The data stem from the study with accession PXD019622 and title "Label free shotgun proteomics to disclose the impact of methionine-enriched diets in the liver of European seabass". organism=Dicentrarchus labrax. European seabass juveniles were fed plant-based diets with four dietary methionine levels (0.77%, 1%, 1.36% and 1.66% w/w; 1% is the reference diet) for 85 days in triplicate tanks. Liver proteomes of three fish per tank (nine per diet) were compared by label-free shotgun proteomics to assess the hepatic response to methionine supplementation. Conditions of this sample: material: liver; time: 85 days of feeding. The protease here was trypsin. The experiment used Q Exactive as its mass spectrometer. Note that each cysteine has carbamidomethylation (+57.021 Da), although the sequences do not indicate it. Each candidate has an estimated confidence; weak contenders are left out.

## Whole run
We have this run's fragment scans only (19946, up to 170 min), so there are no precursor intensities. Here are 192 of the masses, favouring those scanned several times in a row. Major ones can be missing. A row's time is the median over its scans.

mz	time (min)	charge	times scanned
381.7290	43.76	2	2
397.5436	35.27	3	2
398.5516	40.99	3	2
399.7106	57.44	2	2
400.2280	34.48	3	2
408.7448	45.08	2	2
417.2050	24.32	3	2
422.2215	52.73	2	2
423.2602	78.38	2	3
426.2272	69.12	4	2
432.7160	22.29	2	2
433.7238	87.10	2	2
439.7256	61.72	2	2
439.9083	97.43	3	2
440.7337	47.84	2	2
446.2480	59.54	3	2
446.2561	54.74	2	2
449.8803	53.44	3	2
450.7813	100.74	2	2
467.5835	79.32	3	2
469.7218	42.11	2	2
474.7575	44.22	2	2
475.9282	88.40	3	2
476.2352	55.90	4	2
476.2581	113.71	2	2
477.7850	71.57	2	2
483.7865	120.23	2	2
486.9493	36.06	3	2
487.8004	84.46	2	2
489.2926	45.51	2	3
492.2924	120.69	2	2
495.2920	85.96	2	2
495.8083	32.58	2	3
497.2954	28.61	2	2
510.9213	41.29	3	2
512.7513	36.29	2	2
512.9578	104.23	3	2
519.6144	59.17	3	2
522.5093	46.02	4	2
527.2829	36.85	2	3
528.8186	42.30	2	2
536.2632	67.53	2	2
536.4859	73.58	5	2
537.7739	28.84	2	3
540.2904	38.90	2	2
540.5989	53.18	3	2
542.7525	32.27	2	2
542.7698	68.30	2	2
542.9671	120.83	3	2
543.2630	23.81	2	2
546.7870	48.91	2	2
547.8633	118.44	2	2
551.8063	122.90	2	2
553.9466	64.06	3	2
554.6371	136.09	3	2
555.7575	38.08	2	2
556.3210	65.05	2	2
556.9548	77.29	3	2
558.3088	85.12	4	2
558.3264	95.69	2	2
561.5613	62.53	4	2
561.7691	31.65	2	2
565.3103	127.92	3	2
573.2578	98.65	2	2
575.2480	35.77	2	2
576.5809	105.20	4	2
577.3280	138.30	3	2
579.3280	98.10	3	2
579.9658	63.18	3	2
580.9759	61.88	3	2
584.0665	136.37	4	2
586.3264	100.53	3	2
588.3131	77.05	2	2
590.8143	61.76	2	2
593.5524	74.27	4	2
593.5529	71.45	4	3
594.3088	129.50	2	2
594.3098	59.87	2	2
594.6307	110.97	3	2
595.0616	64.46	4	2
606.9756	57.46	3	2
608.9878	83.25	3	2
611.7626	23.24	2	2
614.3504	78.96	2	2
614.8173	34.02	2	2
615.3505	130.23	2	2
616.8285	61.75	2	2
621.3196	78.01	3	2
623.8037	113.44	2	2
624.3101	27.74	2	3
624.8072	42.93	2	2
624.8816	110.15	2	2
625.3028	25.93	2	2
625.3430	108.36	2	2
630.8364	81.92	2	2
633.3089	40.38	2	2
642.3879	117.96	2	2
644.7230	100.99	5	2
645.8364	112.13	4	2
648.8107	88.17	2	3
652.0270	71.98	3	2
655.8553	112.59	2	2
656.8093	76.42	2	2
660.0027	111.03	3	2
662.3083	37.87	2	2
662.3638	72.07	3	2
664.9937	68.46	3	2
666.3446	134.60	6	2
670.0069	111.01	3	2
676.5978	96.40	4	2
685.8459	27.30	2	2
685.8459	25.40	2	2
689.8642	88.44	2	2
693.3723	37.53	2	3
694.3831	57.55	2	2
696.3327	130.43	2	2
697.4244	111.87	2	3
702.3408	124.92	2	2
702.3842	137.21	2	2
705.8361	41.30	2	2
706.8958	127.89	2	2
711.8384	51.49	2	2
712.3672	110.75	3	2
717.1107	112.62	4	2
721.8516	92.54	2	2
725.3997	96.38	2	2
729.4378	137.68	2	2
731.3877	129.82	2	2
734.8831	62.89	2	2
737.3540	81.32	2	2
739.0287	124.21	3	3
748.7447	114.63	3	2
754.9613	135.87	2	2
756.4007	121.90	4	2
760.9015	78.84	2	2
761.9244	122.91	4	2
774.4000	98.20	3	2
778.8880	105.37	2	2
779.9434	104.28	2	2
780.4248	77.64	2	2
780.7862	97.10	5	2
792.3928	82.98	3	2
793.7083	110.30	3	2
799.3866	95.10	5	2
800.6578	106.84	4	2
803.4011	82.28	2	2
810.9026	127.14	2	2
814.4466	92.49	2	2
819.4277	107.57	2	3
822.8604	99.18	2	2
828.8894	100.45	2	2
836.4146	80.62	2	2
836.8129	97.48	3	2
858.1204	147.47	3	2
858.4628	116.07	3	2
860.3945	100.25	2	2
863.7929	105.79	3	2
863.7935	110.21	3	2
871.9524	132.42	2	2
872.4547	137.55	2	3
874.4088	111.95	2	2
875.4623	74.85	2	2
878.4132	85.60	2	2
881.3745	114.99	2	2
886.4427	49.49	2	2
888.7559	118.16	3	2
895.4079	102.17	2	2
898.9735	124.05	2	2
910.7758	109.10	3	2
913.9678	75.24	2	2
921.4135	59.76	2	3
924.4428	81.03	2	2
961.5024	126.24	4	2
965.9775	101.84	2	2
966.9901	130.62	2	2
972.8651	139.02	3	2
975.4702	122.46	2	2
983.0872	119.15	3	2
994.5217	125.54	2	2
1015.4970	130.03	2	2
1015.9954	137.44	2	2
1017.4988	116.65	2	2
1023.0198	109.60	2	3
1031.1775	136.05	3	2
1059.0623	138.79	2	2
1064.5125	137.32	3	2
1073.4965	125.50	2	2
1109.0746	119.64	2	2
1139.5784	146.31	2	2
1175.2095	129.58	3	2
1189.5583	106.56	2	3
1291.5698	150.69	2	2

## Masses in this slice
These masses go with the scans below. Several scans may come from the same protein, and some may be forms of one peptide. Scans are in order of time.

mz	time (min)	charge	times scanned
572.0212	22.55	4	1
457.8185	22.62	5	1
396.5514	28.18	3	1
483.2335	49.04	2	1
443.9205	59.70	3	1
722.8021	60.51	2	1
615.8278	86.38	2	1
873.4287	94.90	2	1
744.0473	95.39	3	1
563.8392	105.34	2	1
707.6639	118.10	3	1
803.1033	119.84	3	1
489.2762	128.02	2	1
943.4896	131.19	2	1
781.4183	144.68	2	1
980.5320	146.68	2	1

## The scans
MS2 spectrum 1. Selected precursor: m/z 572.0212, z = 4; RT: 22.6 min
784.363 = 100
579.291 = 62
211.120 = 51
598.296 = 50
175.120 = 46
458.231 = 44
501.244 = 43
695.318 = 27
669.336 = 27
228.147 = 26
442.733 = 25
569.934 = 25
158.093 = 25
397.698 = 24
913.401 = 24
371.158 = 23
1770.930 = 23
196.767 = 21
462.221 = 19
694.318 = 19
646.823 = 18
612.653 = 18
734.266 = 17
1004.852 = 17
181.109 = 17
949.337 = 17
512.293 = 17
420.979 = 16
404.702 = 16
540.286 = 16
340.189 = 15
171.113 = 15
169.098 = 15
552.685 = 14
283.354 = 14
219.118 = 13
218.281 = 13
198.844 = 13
Assignment: ARPSADADEGPPRRDDAFGER
Conf.: probable, 90%
Peaks accounted for:
| m/z | ion |
|---|---|
| 175.120 | y(1) +R |
| 579.291 | y(5) |
| 694.318 | y(6) +D |
| 458.231 | y(12)³⁺ |
| 501.244 | y(13)³⁺ +E |
| 228.147 | b(2) +AR |
| 598.296 | b(6) |
| 669.336 | b(7) +A |
| 784.363 | b(8) +D |
| 913.401 | b(9) +E |
| 158.093 | y(1)-NH3 |
| 211.120 | b(2)-NH3 |
| 371.158 | internal PSAD |

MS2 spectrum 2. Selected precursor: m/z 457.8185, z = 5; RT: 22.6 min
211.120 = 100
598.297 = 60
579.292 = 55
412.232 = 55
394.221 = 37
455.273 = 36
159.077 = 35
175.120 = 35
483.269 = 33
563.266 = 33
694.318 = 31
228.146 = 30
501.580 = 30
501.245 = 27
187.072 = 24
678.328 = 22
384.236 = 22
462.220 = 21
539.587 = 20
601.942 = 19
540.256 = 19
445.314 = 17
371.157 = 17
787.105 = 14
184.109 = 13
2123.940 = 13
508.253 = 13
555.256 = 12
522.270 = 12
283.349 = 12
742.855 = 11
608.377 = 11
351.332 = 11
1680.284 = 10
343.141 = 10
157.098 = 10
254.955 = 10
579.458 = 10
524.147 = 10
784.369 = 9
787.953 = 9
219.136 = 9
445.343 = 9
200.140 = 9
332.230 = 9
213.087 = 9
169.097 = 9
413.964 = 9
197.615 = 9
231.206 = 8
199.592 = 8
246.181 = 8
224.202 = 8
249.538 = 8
The same neutral mass as scan 1, in a different charge state and at about the same time. Recurring here: scan 1's b(2), b(6), y(1), y(5), y(6) and y(13)³⁺.
Assignment: ARPSADADEGPPRRDDAFGER
Conf.: confident, 99%
Peaks accounted for:
| m/z | ion |
|---|---|
| 175.120 | y(1) +R |
| 508.253 | y(4) +FGE |
| 579.292 | y(5) +A |
| 694.318 | y(6) +D |
| 501.245 | y(13)³⁺ |
| 539.587 | y(14)³⁺ +D |
| 563.266 | y(15)³⁺ +A |
| 228.146 | b(2) +AR |
| 412.232 | b(4) +PS |
| 483.269 | b(5) +A |
| 598.297 | b(6) +D |
| 678.328 | y(12)-NH3²⁺ |
| 742.855 | y(13)-NH3²⁺ |
| 211.120 | b(2)-NH3 |
| 394.221 | b(4)-H2O |
| 197.615 | b(4)-H2O²⁺ |
| 384.236 | a(4) |
| 455.273 | a(5) |
| 159.077 | internal SA |
| 187.072 | internal AD |
| 371.157 | internal PSAD |
| 501.580 | y(13)³⁺ 13C |

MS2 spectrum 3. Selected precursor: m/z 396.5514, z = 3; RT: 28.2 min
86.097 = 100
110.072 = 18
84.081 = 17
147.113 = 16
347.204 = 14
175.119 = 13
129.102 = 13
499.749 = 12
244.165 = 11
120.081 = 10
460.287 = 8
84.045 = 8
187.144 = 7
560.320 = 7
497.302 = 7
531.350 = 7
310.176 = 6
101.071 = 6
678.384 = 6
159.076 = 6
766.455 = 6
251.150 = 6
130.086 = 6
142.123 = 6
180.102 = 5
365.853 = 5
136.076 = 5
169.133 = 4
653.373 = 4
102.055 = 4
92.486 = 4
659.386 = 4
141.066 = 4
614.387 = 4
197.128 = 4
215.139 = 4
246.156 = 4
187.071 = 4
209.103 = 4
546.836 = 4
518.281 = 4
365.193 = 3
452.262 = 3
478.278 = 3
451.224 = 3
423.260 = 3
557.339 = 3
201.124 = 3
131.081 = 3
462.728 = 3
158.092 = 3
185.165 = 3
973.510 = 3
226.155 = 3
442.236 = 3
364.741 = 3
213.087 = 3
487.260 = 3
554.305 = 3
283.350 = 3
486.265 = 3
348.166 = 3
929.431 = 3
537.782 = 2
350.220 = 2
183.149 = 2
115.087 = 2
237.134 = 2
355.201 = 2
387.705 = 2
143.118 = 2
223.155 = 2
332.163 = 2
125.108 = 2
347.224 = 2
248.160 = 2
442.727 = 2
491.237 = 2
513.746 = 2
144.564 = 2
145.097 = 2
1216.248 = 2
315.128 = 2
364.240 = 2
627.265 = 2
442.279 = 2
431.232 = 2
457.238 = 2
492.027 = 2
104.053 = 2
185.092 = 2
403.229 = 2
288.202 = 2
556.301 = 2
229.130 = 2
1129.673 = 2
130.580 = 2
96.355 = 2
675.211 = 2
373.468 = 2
Assignment: ITGEQVHIYK
Conf.: confident, 99%
Peaks accounted for:
| m/z | ion |
|---|---|
| 147.113 | y(1) +K |
| 310.176 | y(2) +Y |
| 423.260 | y(3) +I |
| 560.320 | y(4) +H |
| 659.386 | y(5) +V |
| 973.510 | y(8) +GEQ |
| 487.260 | y(8)²⁺ |
| 537.782 | y(9)²⁺ +T |
| 215.139 | b(2) +IT |
| 129.102 | y(1)-H2O |
| 130.086 | y(1)-NH3 |
| 197.128 | b(2)-H2O |
| 187.144 | a(2) |
| 244.165 | a(3) |
| 315.128 | internal GEQ |
| 350.220 | internal VHI |
| 365.193 | internal QVH |
| 478.278 | internal QVHI |
| 84.045 | Imm-E-H2O |
| 84.081 | Imm-K-NH3 |
| 86.097 | Imm-L/I |
| 101.071 | Imm-Q |
| 102.055 | Imm-E |
| 110.072 | Imm-H |
| 136.076 | Imm-Y |

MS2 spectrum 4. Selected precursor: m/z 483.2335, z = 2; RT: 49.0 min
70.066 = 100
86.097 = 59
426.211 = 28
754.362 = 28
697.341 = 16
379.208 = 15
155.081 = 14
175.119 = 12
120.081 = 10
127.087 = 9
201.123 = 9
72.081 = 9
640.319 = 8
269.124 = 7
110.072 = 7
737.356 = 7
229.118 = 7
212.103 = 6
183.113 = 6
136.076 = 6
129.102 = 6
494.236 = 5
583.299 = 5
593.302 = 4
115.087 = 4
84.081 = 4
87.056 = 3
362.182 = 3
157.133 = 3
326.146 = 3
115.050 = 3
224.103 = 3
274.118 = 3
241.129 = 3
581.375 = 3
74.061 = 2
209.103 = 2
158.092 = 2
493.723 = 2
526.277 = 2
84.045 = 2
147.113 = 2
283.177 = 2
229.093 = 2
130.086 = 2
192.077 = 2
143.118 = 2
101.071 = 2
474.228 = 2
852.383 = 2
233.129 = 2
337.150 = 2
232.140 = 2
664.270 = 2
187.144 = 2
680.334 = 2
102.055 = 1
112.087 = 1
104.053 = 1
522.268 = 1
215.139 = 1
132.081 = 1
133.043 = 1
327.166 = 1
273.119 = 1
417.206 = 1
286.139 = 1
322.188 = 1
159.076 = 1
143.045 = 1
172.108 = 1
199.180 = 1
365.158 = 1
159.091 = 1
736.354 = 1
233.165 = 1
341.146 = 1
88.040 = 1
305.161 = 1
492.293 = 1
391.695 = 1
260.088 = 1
Assignment: GGPGGGGFGFR
Conf.: confident, 99%
Peaks accounted for:
| m/z | ion |
|---|---|
| 175.119 | y(1) +R |
| 322.188 | y(2) +F |
| 379.208 | y(3) +G |
| 526.277 | y(4) +F |
| 583.299 | y(5) +G |
| 640.319 | y(6) +G |
| 697.341 | y(7) +G |
| 754.362 | y(8) +G |
| 426.211 | y(9)²⁺ +P |
| 115.050 | b(2) +GG |
| 212.103 | b(3) +P |
| 269.124 | b(4) +G |
| 326.146 | b(5) +G |
| 158.092 | y(1)-NH3 |
| 305.161 | y(2)-NH3 |
| 362.182 | y(3)-NH3 |
| 365.158 | b(6)-H2O |
| 87.056 | a(2) |
| 241.129 | a(4) |
| 474.228 | precursor-H2O²⁺ |
| 127.087 | internal GP-CO |
| 155.081 | internal GP |
| 229.093 | internal GGGG |
| 70.066 | Imm-P |
| 112.087 | Imm-R-NH3 |
| 120.081 | Imm-F |

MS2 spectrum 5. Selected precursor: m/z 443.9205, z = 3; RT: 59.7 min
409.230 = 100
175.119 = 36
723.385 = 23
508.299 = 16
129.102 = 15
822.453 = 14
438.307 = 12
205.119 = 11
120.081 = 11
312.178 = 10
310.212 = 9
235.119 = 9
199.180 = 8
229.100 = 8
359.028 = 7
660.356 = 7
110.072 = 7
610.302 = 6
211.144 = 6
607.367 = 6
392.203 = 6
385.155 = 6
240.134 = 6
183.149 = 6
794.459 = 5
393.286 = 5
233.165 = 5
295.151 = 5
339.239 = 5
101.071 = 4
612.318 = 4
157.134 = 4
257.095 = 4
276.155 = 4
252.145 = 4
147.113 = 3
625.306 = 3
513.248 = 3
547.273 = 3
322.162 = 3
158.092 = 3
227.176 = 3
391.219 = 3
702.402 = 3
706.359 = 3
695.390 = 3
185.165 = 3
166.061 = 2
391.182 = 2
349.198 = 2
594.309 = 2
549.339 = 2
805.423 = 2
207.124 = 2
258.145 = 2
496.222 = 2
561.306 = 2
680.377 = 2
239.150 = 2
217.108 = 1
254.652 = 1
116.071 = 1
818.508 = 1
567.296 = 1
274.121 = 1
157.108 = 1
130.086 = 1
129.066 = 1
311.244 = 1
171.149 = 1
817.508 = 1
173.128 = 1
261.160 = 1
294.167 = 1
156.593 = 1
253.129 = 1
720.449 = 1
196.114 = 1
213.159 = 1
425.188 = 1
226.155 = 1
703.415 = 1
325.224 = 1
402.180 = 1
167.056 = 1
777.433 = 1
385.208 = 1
Assignment: unidentified

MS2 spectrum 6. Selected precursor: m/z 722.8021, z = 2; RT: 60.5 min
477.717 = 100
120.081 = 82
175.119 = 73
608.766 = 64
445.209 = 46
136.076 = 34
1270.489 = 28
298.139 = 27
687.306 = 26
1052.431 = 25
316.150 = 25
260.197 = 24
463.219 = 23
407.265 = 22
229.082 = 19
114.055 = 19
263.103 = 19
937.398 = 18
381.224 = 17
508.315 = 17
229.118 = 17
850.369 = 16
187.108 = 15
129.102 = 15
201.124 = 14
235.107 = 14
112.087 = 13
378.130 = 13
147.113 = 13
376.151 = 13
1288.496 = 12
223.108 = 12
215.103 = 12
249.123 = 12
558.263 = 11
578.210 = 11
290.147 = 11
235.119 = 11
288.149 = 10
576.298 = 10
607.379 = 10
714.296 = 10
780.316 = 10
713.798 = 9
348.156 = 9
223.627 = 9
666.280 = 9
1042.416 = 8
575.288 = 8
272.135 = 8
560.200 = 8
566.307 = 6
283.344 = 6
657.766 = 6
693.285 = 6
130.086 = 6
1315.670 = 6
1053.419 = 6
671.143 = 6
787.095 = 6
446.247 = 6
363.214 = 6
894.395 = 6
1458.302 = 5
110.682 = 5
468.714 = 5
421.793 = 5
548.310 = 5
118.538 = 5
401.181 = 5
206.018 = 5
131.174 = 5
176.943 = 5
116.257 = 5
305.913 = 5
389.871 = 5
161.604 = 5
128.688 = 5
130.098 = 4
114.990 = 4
Assignment: [+42.0106]-ADFDSYEERDR
Conf.: confident, 99%
Peaks accounted for:
| m/z | ion |
|---|---|
| 175.119 | y(1) +R |
| 290.147 | y(2) +D |
| 446.247 | y(3) +R |
| 575.288 | y(4) +E |
| 477.717 | y(7)²⁺ +SYE |
| 608.766 | y(9)²⁺ +FD |
| 666.280 | y(10)²⁺ +D |
| 114.055 | b(1) +[+42.0106]-A |
| 229.082 | b(2) +D |
| 376.151 | b(3) +F |
| 578.210 | b(5) +DS |
| 1270.489 | b(10) |
| 272.135 | y(2)-H2O |
| 558.263 | y(4)-NH3 |
| 687.306 | y(5)-NH3 |
| 850.369 | y(6)-NH3 |
| 937.398 | y(7)-NH3 |
| 468.714 | y(7)-H2O²⁺ |
| 1052.431 | y(8)-NH3 |
| 657.766 | y(10)-NH3²⁺ |
| 560.200 | b(5)-H2O |
| 348.156 | a(3) |
| 713.798 | precursor-H2O²⁺ |
| 714.296 | precursor-NH3²⁺ |
| 235.107 | internal DF-CO |
| 263.103 | internal DF |
| 378.130 | internal DFD |
| 401.181 | internal ERD |
| 112.087 | Imm-R-NH3 |
| 120.081 | Imm-F |
| 136.076 | Imm-Y |

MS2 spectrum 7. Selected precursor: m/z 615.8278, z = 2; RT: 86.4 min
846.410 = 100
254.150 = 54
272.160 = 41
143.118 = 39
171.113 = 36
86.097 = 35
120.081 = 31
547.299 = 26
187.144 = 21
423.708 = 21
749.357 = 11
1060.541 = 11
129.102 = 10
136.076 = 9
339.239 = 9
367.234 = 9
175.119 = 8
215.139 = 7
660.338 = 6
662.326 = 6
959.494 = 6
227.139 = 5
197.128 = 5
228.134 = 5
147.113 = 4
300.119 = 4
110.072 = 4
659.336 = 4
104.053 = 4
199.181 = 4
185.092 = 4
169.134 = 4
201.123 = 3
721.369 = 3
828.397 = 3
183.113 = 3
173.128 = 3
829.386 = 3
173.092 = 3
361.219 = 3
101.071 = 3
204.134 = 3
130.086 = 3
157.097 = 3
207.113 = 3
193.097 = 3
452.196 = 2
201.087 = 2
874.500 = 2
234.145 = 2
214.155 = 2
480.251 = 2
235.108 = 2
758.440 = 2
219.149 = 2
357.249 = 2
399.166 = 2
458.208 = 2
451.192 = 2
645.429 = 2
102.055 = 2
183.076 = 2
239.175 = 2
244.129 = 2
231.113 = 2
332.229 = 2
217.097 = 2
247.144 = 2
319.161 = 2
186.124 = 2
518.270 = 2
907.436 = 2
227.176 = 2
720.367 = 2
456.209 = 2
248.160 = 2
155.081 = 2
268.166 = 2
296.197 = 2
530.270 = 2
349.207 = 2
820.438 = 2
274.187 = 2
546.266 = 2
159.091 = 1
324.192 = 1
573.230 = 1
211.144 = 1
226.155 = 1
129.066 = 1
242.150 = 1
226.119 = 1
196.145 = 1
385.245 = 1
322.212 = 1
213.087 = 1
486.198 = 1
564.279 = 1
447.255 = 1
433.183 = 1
Assignment: AVTLPSDWSVR
Conf.: confident, 99%
Peaks accounted for:
| m/z | ion |
|---|---|
| 175.119 | y(1) +R |
| 274.187 | y(2) +V |
| 361.219 | y(3) +S |
| 547.299 | y(4) +W |
| 662.326 | y(5) +D |
| 749.357 | y(6) +S |
| 846.410 | y(7) +P |
| 423.708 | y(7)²⁺ |
| 959.494 | y(8) +L |
| 480.251 | y(8)²⁺ |
| 1060.541 | y(9) +T |
| 171.113 | b(2) +AV |
| 272.160 | b(3) +T |
| 385.245 | b(4) +L |
| 530.270 | y(4)-NH3 |
| 828.397 | y(7)-H2O |
| 829.386 | y(7)-NH3 |
| 254.150 | b(3)-H2O |
| 367.234 | b(4)-H2O |
| 143.118 | a(2) |
| 357.249 | a(4) |
| 157.097 | internal PS-CO |
| 173.128 | internal VT-CO |
| 183.113 | internal VT-H2O |
| 185.092 | internal PS |
| 187.144 | internal TL-CO |
| 197.128 | internal TL-H2O |
| 201.123 | internal VT |
| 211.144 | internal LP |
| 215.139 | internal TL |
| 300.119 | internal PSD |
| 486.198 | internal PSDW |
| 573.230 | internal PSDWS |
| 86.097 | Imm-L/I |
| 159.091 | Imm-W |

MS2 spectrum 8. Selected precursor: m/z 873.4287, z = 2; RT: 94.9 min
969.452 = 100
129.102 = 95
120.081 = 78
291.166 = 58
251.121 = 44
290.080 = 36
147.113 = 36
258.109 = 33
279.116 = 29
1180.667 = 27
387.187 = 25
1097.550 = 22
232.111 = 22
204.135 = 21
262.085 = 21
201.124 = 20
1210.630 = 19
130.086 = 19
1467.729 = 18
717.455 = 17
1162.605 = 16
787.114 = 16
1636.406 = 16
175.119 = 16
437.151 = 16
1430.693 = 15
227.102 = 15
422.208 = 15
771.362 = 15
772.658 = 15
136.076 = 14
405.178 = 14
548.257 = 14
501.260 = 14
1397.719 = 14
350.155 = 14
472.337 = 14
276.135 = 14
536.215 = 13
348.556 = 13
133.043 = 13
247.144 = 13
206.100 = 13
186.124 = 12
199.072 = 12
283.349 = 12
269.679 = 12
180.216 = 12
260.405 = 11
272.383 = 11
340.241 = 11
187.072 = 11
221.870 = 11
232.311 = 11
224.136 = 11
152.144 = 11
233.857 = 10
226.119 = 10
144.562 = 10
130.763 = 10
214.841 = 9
Assignment: MFAGELKPTMAFMSGK
Conf.: confident, 99%
Peaks accounted for:
| m/z | ion |
|---|---|
| 147.113 | y(1) +K |
| 204.135 | y(2) +G |
| 291.166 | y(3) +S |
| 422.208 | y(4) +M |
| 771.362 | y(7) +MAF |
| 969.452 | y(9) +PT |
| 1097.550 | y(10) +K |
| 1210.630 | y(11) +L |
| 1467.729 | y(14) +AGE |
| 279.116 | b(2) +MF |
| 350.155 | b(3) +A |
| 536.215 | b(5) +GE |
| 129.102 | y(1)-H2O |
| 130.086 | y(1)-NH3 |
| 186.124 | y(2)-H2O |
| 405.178 | y(4)-NH3 |
| 251.121 | a(2) |
| 187.072 | internal GE |
| 258.109 | internal AGE |
| 276.135 | internal FAG |
| 548.257 | internal PTMAF |
| 120.081 | Imm-F |

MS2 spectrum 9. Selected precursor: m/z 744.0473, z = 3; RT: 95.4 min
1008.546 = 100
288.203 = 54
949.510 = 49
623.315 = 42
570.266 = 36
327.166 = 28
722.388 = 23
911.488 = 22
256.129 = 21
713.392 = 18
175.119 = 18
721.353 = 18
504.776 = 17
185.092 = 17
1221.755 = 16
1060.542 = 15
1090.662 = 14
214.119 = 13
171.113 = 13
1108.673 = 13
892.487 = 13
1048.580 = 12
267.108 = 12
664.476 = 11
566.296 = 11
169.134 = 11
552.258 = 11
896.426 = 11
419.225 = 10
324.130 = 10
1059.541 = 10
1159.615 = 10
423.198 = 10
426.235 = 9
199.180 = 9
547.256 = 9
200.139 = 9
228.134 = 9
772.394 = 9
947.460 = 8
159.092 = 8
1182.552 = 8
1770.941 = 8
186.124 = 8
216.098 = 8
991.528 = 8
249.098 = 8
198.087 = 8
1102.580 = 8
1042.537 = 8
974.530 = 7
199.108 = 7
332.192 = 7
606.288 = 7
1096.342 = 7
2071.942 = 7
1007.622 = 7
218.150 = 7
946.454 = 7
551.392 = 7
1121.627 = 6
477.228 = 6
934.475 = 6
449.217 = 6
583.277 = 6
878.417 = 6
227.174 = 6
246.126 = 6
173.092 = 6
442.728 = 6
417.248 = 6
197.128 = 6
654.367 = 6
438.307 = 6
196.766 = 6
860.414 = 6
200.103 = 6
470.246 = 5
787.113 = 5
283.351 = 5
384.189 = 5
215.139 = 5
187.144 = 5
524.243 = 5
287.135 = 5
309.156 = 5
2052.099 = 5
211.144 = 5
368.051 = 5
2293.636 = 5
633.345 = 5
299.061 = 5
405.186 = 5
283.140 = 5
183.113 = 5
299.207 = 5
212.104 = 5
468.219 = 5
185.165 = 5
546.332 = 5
Assignment: EHGVFPTQGASAVGGLVGFSNAK
Conf.: confident, 99%
Peaks accounted for:
| m/z | ion |
|---|---|
| 218.150 | y(2) +AK |
| 332.192 | y(3) +N |
| 419.225 | y(4) +S |
| 566.296 | y(5) +F |
| 623.315 | y(6) +G |
| 722.388 | y(7) +V |
| 892.487 | y(9) +GL |
| 949.510 | y(10) +G |
| 1048.580 | y(11) +V |
| 267.108 | b(2) +EH |
| 324.130 | b(3) +G |
| 423.198 | b(4) +V |
| 212.104 | b(4)²⁺ |
| 570.266 | b(5) +F |
| 896.426 | b(8) +PTQ |
| 477.228 | b(9)²⁺ +G |
| 1182.552 | b(12) +ASA |
| 200.139 | y(2)-H2O |
| 606.288 | y(6)-NH3 |
| 1102.580 | y(12)-NH3 |
| 1042.537 | y(22)-NH3²⁺ |
| 249.098 | b(2)-H2O |
| 405.186 | b(4)-H2O |
| 552.258 | b(5)-H2O |
| 878.417 | b(8)-H2O |
| 468.219 | b(9)-H2O²⁺ |
| 547.256 | b(11)-H2O²⁺ |
| 198.087 | internal GAS-H2O |
| 214.119 | internal VGG |
| 216.098 | internal GAS |
| 228.134 | internal AVG |
| 287.135 | internal TQG |
| 309.156 | internal PTQ-H2O |
| 327.166 | internal PTQ |
| 384.189 | internal PTQG |
| 417.248 | internal LVGF |

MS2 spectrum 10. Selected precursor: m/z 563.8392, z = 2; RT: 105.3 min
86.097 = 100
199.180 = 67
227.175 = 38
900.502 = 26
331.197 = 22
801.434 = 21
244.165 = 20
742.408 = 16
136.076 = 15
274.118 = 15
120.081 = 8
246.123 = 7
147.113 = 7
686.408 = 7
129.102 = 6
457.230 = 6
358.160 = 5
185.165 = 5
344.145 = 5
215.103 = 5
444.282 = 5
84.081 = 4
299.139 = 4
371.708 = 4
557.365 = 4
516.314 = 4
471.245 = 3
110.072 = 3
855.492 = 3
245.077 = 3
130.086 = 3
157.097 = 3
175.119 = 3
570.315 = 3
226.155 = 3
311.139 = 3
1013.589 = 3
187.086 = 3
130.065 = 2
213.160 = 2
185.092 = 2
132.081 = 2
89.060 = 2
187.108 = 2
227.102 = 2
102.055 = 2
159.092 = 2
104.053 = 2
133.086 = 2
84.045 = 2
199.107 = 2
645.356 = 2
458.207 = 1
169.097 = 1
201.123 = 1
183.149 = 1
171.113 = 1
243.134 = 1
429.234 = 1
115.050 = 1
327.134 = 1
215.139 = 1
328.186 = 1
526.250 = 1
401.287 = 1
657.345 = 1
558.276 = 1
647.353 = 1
Assignment: LLVDELISPK
Conf.: confident, 99%
Peaks accounted for:
| m/z | ion |
|---|---|
| 147.113 | y(1) +K |
| 244.165 | y(2) +P |
| 331.197 | y(3) +S |
| 444.282 | y(4) +I |
| 557.365 | y(5) +L |
| 686.408 | y(6) +E |
| 801.434 | y(7) +D |
| 900.502 | y(8) +V |
| 1013.589 | y(9) +L |
| 227.175 | b(2) +LL |
| 570.315 | b(5) +VDE |
| 129.102 | y(1)-H2O |
| 130.086 | y(1)-NH3 |
| 226.155 | y(2)-H2O |
| 199.180 | a(2) |
| 157.097 | internal SP-CO |
| 185.092 | internal SP |
| 185.165 | internal LV-CO |
| 187.108 | internal VD-CO |
| 201.123 | internal IS |
| 213.160 | internal LV |
| 215.103 | internal VD |
| 215.139 | internal EL-CO |
| 243.134 | internal EL |
| 245.077 | internal DE |
| 328.186 | internal LVD |
| 344.145 | internal VDE |
| 358.160 | internal DEL |
| 457.230 | internal LVDE |
| 471.245 | internal DELI |
| 84.045 | Imm-E-H2O |
| 84.081 | Imm-K-NH3 |
| 86.097 | Imm-L/I |
| 102.055 | Imm-E |
Likely interfering peptide: SWLPELVER/2 at m/z 564.81, with y(1) 175.119, b(2) 274.118, y(4) 516.314, y(5) 645.356, y(6) 742.408, y(7) 855.492

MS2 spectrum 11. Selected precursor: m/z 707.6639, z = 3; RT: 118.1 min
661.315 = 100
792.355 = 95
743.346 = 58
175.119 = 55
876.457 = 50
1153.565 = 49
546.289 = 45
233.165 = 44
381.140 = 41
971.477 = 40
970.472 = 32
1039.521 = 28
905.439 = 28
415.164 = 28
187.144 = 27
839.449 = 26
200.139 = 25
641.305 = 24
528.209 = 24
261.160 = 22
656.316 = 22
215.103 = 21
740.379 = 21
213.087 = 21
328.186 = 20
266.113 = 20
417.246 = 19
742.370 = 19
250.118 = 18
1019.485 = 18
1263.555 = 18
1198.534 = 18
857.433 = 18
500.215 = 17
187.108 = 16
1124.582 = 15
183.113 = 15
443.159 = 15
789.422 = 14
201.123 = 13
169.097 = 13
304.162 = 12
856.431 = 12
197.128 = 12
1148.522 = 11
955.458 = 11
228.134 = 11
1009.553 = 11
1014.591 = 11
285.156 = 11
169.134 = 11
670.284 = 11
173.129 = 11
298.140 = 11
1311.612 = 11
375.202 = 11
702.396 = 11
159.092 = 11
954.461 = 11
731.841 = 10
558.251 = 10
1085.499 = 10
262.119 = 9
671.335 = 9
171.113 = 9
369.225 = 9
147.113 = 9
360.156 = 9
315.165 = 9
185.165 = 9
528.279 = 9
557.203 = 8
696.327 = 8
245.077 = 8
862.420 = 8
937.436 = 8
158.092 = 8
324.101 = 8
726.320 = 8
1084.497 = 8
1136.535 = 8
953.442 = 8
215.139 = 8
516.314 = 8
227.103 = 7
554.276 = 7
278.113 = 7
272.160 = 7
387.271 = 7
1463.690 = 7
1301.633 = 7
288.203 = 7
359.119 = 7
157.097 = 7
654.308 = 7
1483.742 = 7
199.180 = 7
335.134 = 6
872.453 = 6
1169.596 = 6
Assignment: EGPDFLAKDENLMDELER
Conf.: confident, 99%
Peaks accounted for:
| m/z | ion |
|---|---|
| 175.119 | y(1) +R |
| 304.162 | y(2) +E |
| 417.246 | y(3) +L |
| 546.289 | y(4) +E |
| 661.315 | y(5) +D |
| 792.355 | y(6) +M |
| 905.439 | y(7) +L |
| 1019.485 | y(8) +N |
| 1148.522 | y(9) +E |
| 1263.555 | y(10) +D |
| 696.327 | y(11)²⁺ +K |
| 731.841 | y(12)²⁺ +A |
| 158.092 | y(1)-NH3 |
| 528.279 | y(4)-H2O |
| 266.113 | b(3)-H2O |
| 381.140 | b(4)-H2O |
| 528.209 | b(5)-H2O |
| 955.458 | b(9)-H2O |
| 1084.497 | b(10)-H2O |
| 1198.534 | b(11)-H2O |
| 1311.612 | b(12)-H2O |
| 656.316 | b(12)-H2O²⁺ |
| 315.165 | internal AKD |
| 359.119 | internal DEN |
| 360.156 | internal PDF |
| 1085.499 | b(10)-H2O 13C |
Likely interfering peptide: LFNYSSWEVLR/2 at m/z 707.36, with b(2) 261.160, y(2) 288.203, b(3) 375.202, y(3) 387.271, y(4) 516.314, y(5) 702.396, y(6) 789.422, y(7) 876.457, y(8) 1039.521, y(9) 1153.565

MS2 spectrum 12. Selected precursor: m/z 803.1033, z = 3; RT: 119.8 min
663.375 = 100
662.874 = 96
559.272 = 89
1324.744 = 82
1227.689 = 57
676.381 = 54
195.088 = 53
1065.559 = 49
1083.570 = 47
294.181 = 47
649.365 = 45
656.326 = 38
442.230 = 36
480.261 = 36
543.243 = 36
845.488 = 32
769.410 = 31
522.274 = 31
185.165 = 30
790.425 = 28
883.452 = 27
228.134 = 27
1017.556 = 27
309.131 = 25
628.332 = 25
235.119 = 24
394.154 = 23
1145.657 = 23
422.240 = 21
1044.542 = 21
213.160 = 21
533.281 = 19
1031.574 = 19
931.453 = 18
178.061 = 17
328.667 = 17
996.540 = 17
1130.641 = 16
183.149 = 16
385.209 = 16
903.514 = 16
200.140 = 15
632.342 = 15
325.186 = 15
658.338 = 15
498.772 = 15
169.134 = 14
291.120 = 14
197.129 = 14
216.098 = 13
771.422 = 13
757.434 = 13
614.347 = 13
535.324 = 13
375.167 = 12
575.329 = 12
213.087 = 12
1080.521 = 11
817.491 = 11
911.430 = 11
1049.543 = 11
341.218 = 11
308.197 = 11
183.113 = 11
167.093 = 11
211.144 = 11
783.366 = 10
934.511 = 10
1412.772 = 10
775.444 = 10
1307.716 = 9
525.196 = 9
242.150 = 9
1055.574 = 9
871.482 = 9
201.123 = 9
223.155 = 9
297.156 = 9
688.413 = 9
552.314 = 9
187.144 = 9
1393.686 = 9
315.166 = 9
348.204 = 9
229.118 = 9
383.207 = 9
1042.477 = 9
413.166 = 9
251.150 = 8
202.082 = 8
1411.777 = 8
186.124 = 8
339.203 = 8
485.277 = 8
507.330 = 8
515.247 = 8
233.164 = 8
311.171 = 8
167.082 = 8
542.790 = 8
Assignment: GHNPHILNLSPPLNLNPVWFK
Conf.: confident, 99%
Peaks accounted for:
| m/z | ion |
|---|---|
| 294.181 | y(2) +FK |
| 480.261 | y(3) +W |
| 676.381 | y(5) +PV |
| 790.425 | y(6) +N |
| 903.514 | y(7) +L |
| 1017.556 | y(8) +N |
| 1130.641 | y(9) +L |
| 1227.689 | y(10) +P |
| 614.347 | y(10)²⁺ |
| 1324.744 | y(11) +P |
| 662.874 | y(11)²⁺ |
| 1411.777 | y(12) +S |
| 195.088 | b(2) +GH |
| 309.131 | b(3) +N |
| 543.243 | b(5) +PH |
| 656.326 | b(6) +I |
| 328.667 | b(6)²⁺ |
| 769.410 | b(7) +L |
| 385.209 | b(7)²⁺ |
| 883.452 | b(8) +N |
| 442.230 | b(8)²⁺ |
| 996.540 | b(9) +L |
| 498.772 | b(9)²⁺ |
| 1083.570 | b(10) +S |
| 1307.716 | y(11)-NH3 |
| 291.120 | b(3)-H2O |
| 1065.559 | b(10)-H2O |
| 533.281 | b(10)-H2O²⁺ |
| 167.093 | a(2) |
| 515.247 | a(5) |
| 628.332 | a(6) |
| 1055.574 | a(10) |
| 169.134 | internal PV-CO |
| 183.113 | internal LS-H2O |
| 183.149 | internal PL-CO |
| 197.129 | internal PV |
| 200.140 | internal LN-CO |
| 201.123 | internal LS |
| 211.144 | internal PL |
| 223.155 | internal HI-CO |
| 228.134 | internal LN |
| 235.119 | internal PH |
| 251.150 | internal HI |
| 297.156 | internal NLS-H2O |
| 308.197 | internal PPL |
| 311.171 | internal NPV |
| 315.166 | internal NLS |
| 325.186 | internal PLN |
| 341.218 | internal ILN |
| 348.204 | internal PHI |
| 383.207 | internal PVW |
| 422.240 | internal PPLN |
| 535.324 | internal PPLNL |
| 552.314 | internal PLNLN |
| 575.329 | internal PHILN |
| 649.365 | internal PPLNLN |
| 688.413 | internal PHILNL |
| 663.375 | y(11)²⁺ 13C |
| 1412.772 | y(12) 13C |

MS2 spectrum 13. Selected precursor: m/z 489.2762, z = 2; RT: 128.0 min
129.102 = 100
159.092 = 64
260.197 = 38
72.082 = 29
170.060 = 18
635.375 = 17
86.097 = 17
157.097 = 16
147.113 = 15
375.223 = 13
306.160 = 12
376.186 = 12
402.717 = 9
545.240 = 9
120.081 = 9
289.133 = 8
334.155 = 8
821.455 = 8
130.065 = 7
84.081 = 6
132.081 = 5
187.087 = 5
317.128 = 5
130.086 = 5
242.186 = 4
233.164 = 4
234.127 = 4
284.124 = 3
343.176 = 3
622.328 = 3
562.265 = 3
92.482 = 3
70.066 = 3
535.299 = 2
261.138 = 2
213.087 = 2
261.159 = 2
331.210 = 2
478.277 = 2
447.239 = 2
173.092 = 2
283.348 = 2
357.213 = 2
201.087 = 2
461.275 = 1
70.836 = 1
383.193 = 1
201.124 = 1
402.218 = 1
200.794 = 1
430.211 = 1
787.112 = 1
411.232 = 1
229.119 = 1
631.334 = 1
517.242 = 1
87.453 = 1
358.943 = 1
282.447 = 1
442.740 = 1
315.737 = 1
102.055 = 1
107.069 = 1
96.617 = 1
Assignment: GVWFLDLK
Conf.: confident, 99%
Peaks accounted for:
| m/z | ion |
|---|---|
| 147.113 | y(1) +K |
| 260.197 | y(2) +L |
| 375.223 | y(3) +D |
| 635.375 | y(5) +FL |
| 821.455 | y(6) +W |
| 411.232 | y(6)²⁺ |
| 157.097 | b(2) +GV |
| 343.176 | b(3) +W |
| 130.086 | y(1)-NH3 |
| 242.186 | y(2)-H2O |
| 357.213 | y(3)-H2O |
| 402.717 | y(6)-NH3²⁺ |
| 129.102 | a(2) |
| 201.124 | internal LD-CO |
| 229.119 | internal LD |
| 233.164 | internal FL-CO |
| 261.159 | internal FL |
| 306.160 | internal WF-CO |
| 334.155 | internal WF |
| 376.186 | internal FLD |
| 447.239 | internal WFL |
| 562.265 | internal WFLD |
| 72.082 | Imm-V |
| 84.081 | Imm-K-NH3 |
| 86.097 | Imm-L/I |
| 120.081 | Imm-F |
| 159.092 | Imm-W |

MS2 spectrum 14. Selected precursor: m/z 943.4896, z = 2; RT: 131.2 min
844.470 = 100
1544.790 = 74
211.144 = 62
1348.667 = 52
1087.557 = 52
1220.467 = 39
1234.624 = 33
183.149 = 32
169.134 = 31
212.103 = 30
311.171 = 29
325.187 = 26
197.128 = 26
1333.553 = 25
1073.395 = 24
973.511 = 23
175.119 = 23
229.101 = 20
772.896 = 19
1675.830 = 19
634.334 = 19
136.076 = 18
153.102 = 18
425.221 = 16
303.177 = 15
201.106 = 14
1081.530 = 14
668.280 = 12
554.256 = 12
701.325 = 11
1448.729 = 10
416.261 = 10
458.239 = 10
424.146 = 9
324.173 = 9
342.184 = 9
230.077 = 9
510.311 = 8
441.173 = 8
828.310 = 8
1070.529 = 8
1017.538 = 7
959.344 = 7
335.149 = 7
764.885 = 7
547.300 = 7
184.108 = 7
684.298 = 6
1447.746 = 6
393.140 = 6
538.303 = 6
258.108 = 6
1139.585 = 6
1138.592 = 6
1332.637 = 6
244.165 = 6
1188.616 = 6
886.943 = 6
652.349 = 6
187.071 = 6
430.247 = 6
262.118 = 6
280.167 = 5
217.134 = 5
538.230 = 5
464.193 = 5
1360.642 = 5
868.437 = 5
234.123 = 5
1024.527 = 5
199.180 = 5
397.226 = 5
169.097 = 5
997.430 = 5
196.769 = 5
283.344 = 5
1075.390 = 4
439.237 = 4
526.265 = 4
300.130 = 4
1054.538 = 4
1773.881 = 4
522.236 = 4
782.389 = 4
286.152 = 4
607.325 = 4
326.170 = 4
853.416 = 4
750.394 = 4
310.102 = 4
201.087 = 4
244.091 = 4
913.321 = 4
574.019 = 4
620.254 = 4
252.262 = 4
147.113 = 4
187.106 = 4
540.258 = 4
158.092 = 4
Assignment: IPMPVNFNEPISMLQR
Conf.: likely, 65%
Close rivals: IPMPVNFNEPLSMLQR [unlikely, 35%]
The I/L forms fit the peaks equally well.
Peaks accounted for, taking the likeliest candidate:
| m/z | ion |
|---|---|
| 175.119 | y(1) +R |
| 303.177 | y(2) +Q |
| 416.261 | y(3) +L |
| 547.300 | y(4) +M |
| 634.334 | y(5) +S |
| 844.470 | y(7) +PI |
| 973.511 | y(8) +E |
| 1087.557 | y(9) +N |
| 1234.624 | y(10) +F |
| 1348.667 | y(11) +N |
| 1447.746 | y(12) +V |
| 1544.790 | y(13) +P |
| 772.896 | y(13)²⁺ |
| 1675.830 | y(14) +M |
| 886.943 | y(15)²⁺ +P |
| 211.144 | b(2) +IP |
| 342.184 | b(3) +M |
| 439.237 | b(4) +P |
| 538.303 | b(5) +V |
| 652.349 | b(6) +N |
| 158.092 | y(1)-NH3 |
| 286.152 | y(2)-NH3 |
| 1070.529 | y(9)-NH3 |
| 324.173 | b(3)-H2O |
| 782.389 | b(7)-NH3 |
| 183.149 | a(2) |
| 510.311 | a(5) |
| 169.134 | internal PV-CO |
| 197.128 | internal PV |
| 201.106 | internal PM-CO |
| 229.101 | internal PM |
| 234.123 | internal NF-CO |
| 244.091 | internal NE |
| 262.118 | internal NF |
| 311.171 | internal PVN |
| 425.221 | internal PMPV |
| 458.239 | internal PVNF |
| 701.325 | internal PVNFNE |

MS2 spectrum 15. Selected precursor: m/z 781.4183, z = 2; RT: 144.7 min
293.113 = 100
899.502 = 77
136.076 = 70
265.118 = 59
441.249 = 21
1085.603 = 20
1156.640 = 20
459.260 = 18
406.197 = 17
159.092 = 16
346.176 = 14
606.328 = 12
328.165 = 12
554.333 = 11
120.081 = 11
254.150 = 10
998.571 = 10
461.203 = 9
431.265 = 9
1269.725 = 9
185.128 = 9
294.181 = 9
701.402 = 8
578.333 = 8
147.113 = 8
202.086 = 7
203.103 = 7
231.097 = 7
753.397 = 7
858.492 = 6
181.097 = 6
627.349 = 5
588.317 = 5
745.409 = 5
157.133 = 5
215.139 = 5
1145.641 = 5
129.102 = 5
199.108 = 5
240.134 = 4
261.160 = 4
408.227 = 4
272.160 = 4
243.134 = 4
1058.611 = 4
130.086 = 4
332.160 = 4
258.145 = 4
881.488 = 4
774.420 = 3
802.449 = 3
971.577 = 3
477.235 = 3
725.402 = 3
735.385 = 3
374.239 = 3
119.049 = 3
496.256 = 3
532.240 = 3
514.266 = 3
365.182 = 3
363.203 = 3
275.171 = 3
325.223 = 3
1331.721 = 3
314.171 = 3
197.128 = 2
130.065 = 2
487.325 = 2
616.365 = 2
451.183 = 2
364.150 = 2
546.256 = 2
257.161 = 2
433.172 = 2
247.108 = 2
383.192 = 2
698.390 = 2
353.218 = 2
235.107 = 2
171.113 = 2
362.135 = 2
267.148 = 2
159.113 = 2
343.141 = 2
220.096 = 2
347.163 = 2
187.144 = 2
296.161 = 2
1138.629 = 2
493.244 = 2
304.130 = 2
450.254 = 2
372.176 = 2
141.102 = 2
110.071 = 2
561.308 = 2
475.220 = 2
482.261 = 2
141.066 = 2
Assignment: no confident match

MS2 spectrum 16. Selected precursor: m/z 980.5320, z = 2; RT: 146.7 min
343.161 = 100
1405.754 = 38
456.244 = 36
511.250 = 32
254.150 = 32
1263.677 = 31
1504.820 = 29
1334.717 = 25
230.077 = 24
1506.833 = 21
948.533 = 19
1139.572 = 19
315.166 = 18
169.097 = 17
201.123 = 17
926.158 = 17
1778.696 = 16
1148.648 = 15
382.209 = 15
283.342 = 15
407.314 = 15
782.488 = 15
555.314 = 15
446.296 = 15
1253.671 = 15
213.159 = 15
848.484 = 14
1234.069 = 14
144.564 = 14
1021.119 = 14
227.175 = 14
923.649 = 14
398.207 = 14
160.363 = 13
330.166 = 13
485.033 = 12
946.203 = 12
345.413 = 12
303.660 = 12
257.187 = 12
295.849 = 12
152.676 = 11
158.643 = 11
Assignment: NDLLVAADSITNTVSSLVK
Conf.: confident, 99%
Peaks accounted for:
| m/z | ion |
|---|---|
| 446.296 | y(4) |
| 948.533 | y(9) |
| 1148.648 | y(11) +SI |
| 1263.677 | y(12) +D |
| 1334.717 | y(13) +A |
| 1405.754 | y(14) +A |
| 1504.820 | y(15) +V |
| 230.077 | b(2) +ND |
| 343.161 | b(3) +L |
| 456.244 | b(4) +L |
| 555.314 | b(5) +V |
| 315.166 | a(3) |
| 201.123 | internal SI |
| 213.159 | internal LV |
| 227.175 | internal LL |

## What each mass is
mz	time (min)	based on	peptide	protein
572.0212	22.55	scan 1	ARPSADADEGPPRRDDAFGER	EIF4BB
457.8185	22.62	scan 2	ARPSADADEGPPRRDDAFGER	EIF4BB
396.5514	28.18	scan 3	ITGEQVHIYK	Oxysterol-binding protein (A0A8C4EDV9)
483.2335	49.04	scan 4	GGPGGGGFGFR	eif4h
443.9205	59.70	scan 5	unknown	-
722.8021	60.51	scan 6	[+42.0106]-ADFDSYEERDR	eif4h
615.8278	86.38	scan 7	AVTLPSDWSVR	ephx2
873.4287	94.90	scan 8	MFAGELKPTMAFMSGK	Hydroxysteroid dehydrogenase-like protein 2 (A0A8P4KP60)
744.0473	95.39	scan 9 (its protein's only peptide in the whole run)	EHGVFPTQGASAVGGLVGFSNAK	pelp1 (rests on one peptide)
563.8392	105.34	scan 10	LLVDELISPK	phkb
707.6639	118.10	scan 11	EGPDFLAKDENLMDELER	phkb
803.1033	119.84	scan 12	GHNPHILNLSPPLNLNPVWFK	Hydroxysteroid dehydrogenase-like protein 2 (A0A8P4KP60)
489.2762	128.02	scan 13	GVWFLDLK	Hydroxysteroid dehydrogenase-like protein 2 (A0A8P4KP60)
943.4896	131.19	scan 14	IPMPVNFNEPISMLQR (I or L uncertain)	Oxysterol-binding protein (A0A8C4EDV9)
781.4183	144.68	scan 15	unknown	-
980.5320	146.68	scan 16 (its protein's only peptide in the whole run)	NDLLVAADSITNTVSSLVK	dtnba (rests on one peptide)

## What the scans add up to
- Scans 3 and 14: 2 peptides of Oxysterol-binding protein (LOC127379171, A0A8C4EDV9). These scans cover residues 381-396 and 733-742 of its 761 residues.
- Scans 4 and 6: 2 peptides of Eukaryotic translation initiation factor 4H (eif4h, A0A8P4KRR1). These scans cover residues 2-12 and 129-139 of its 273 residues.
- Scans 8, 12 and 13: 3 peptides of Hydroxysteroid dehydrogenase-like protein 2 (LOC127367653, A0A8P4KP60). These scans cover residues 146-166, 340-347 and 375-390 of its 415 residues.
- Scans 10 and 11: 2 peptides of Phosphorylase b kinase regulatory subunit (phkb, A0A8C4F8T0). These scans cover residues 446-455 and 743-760 of its 1086 residues.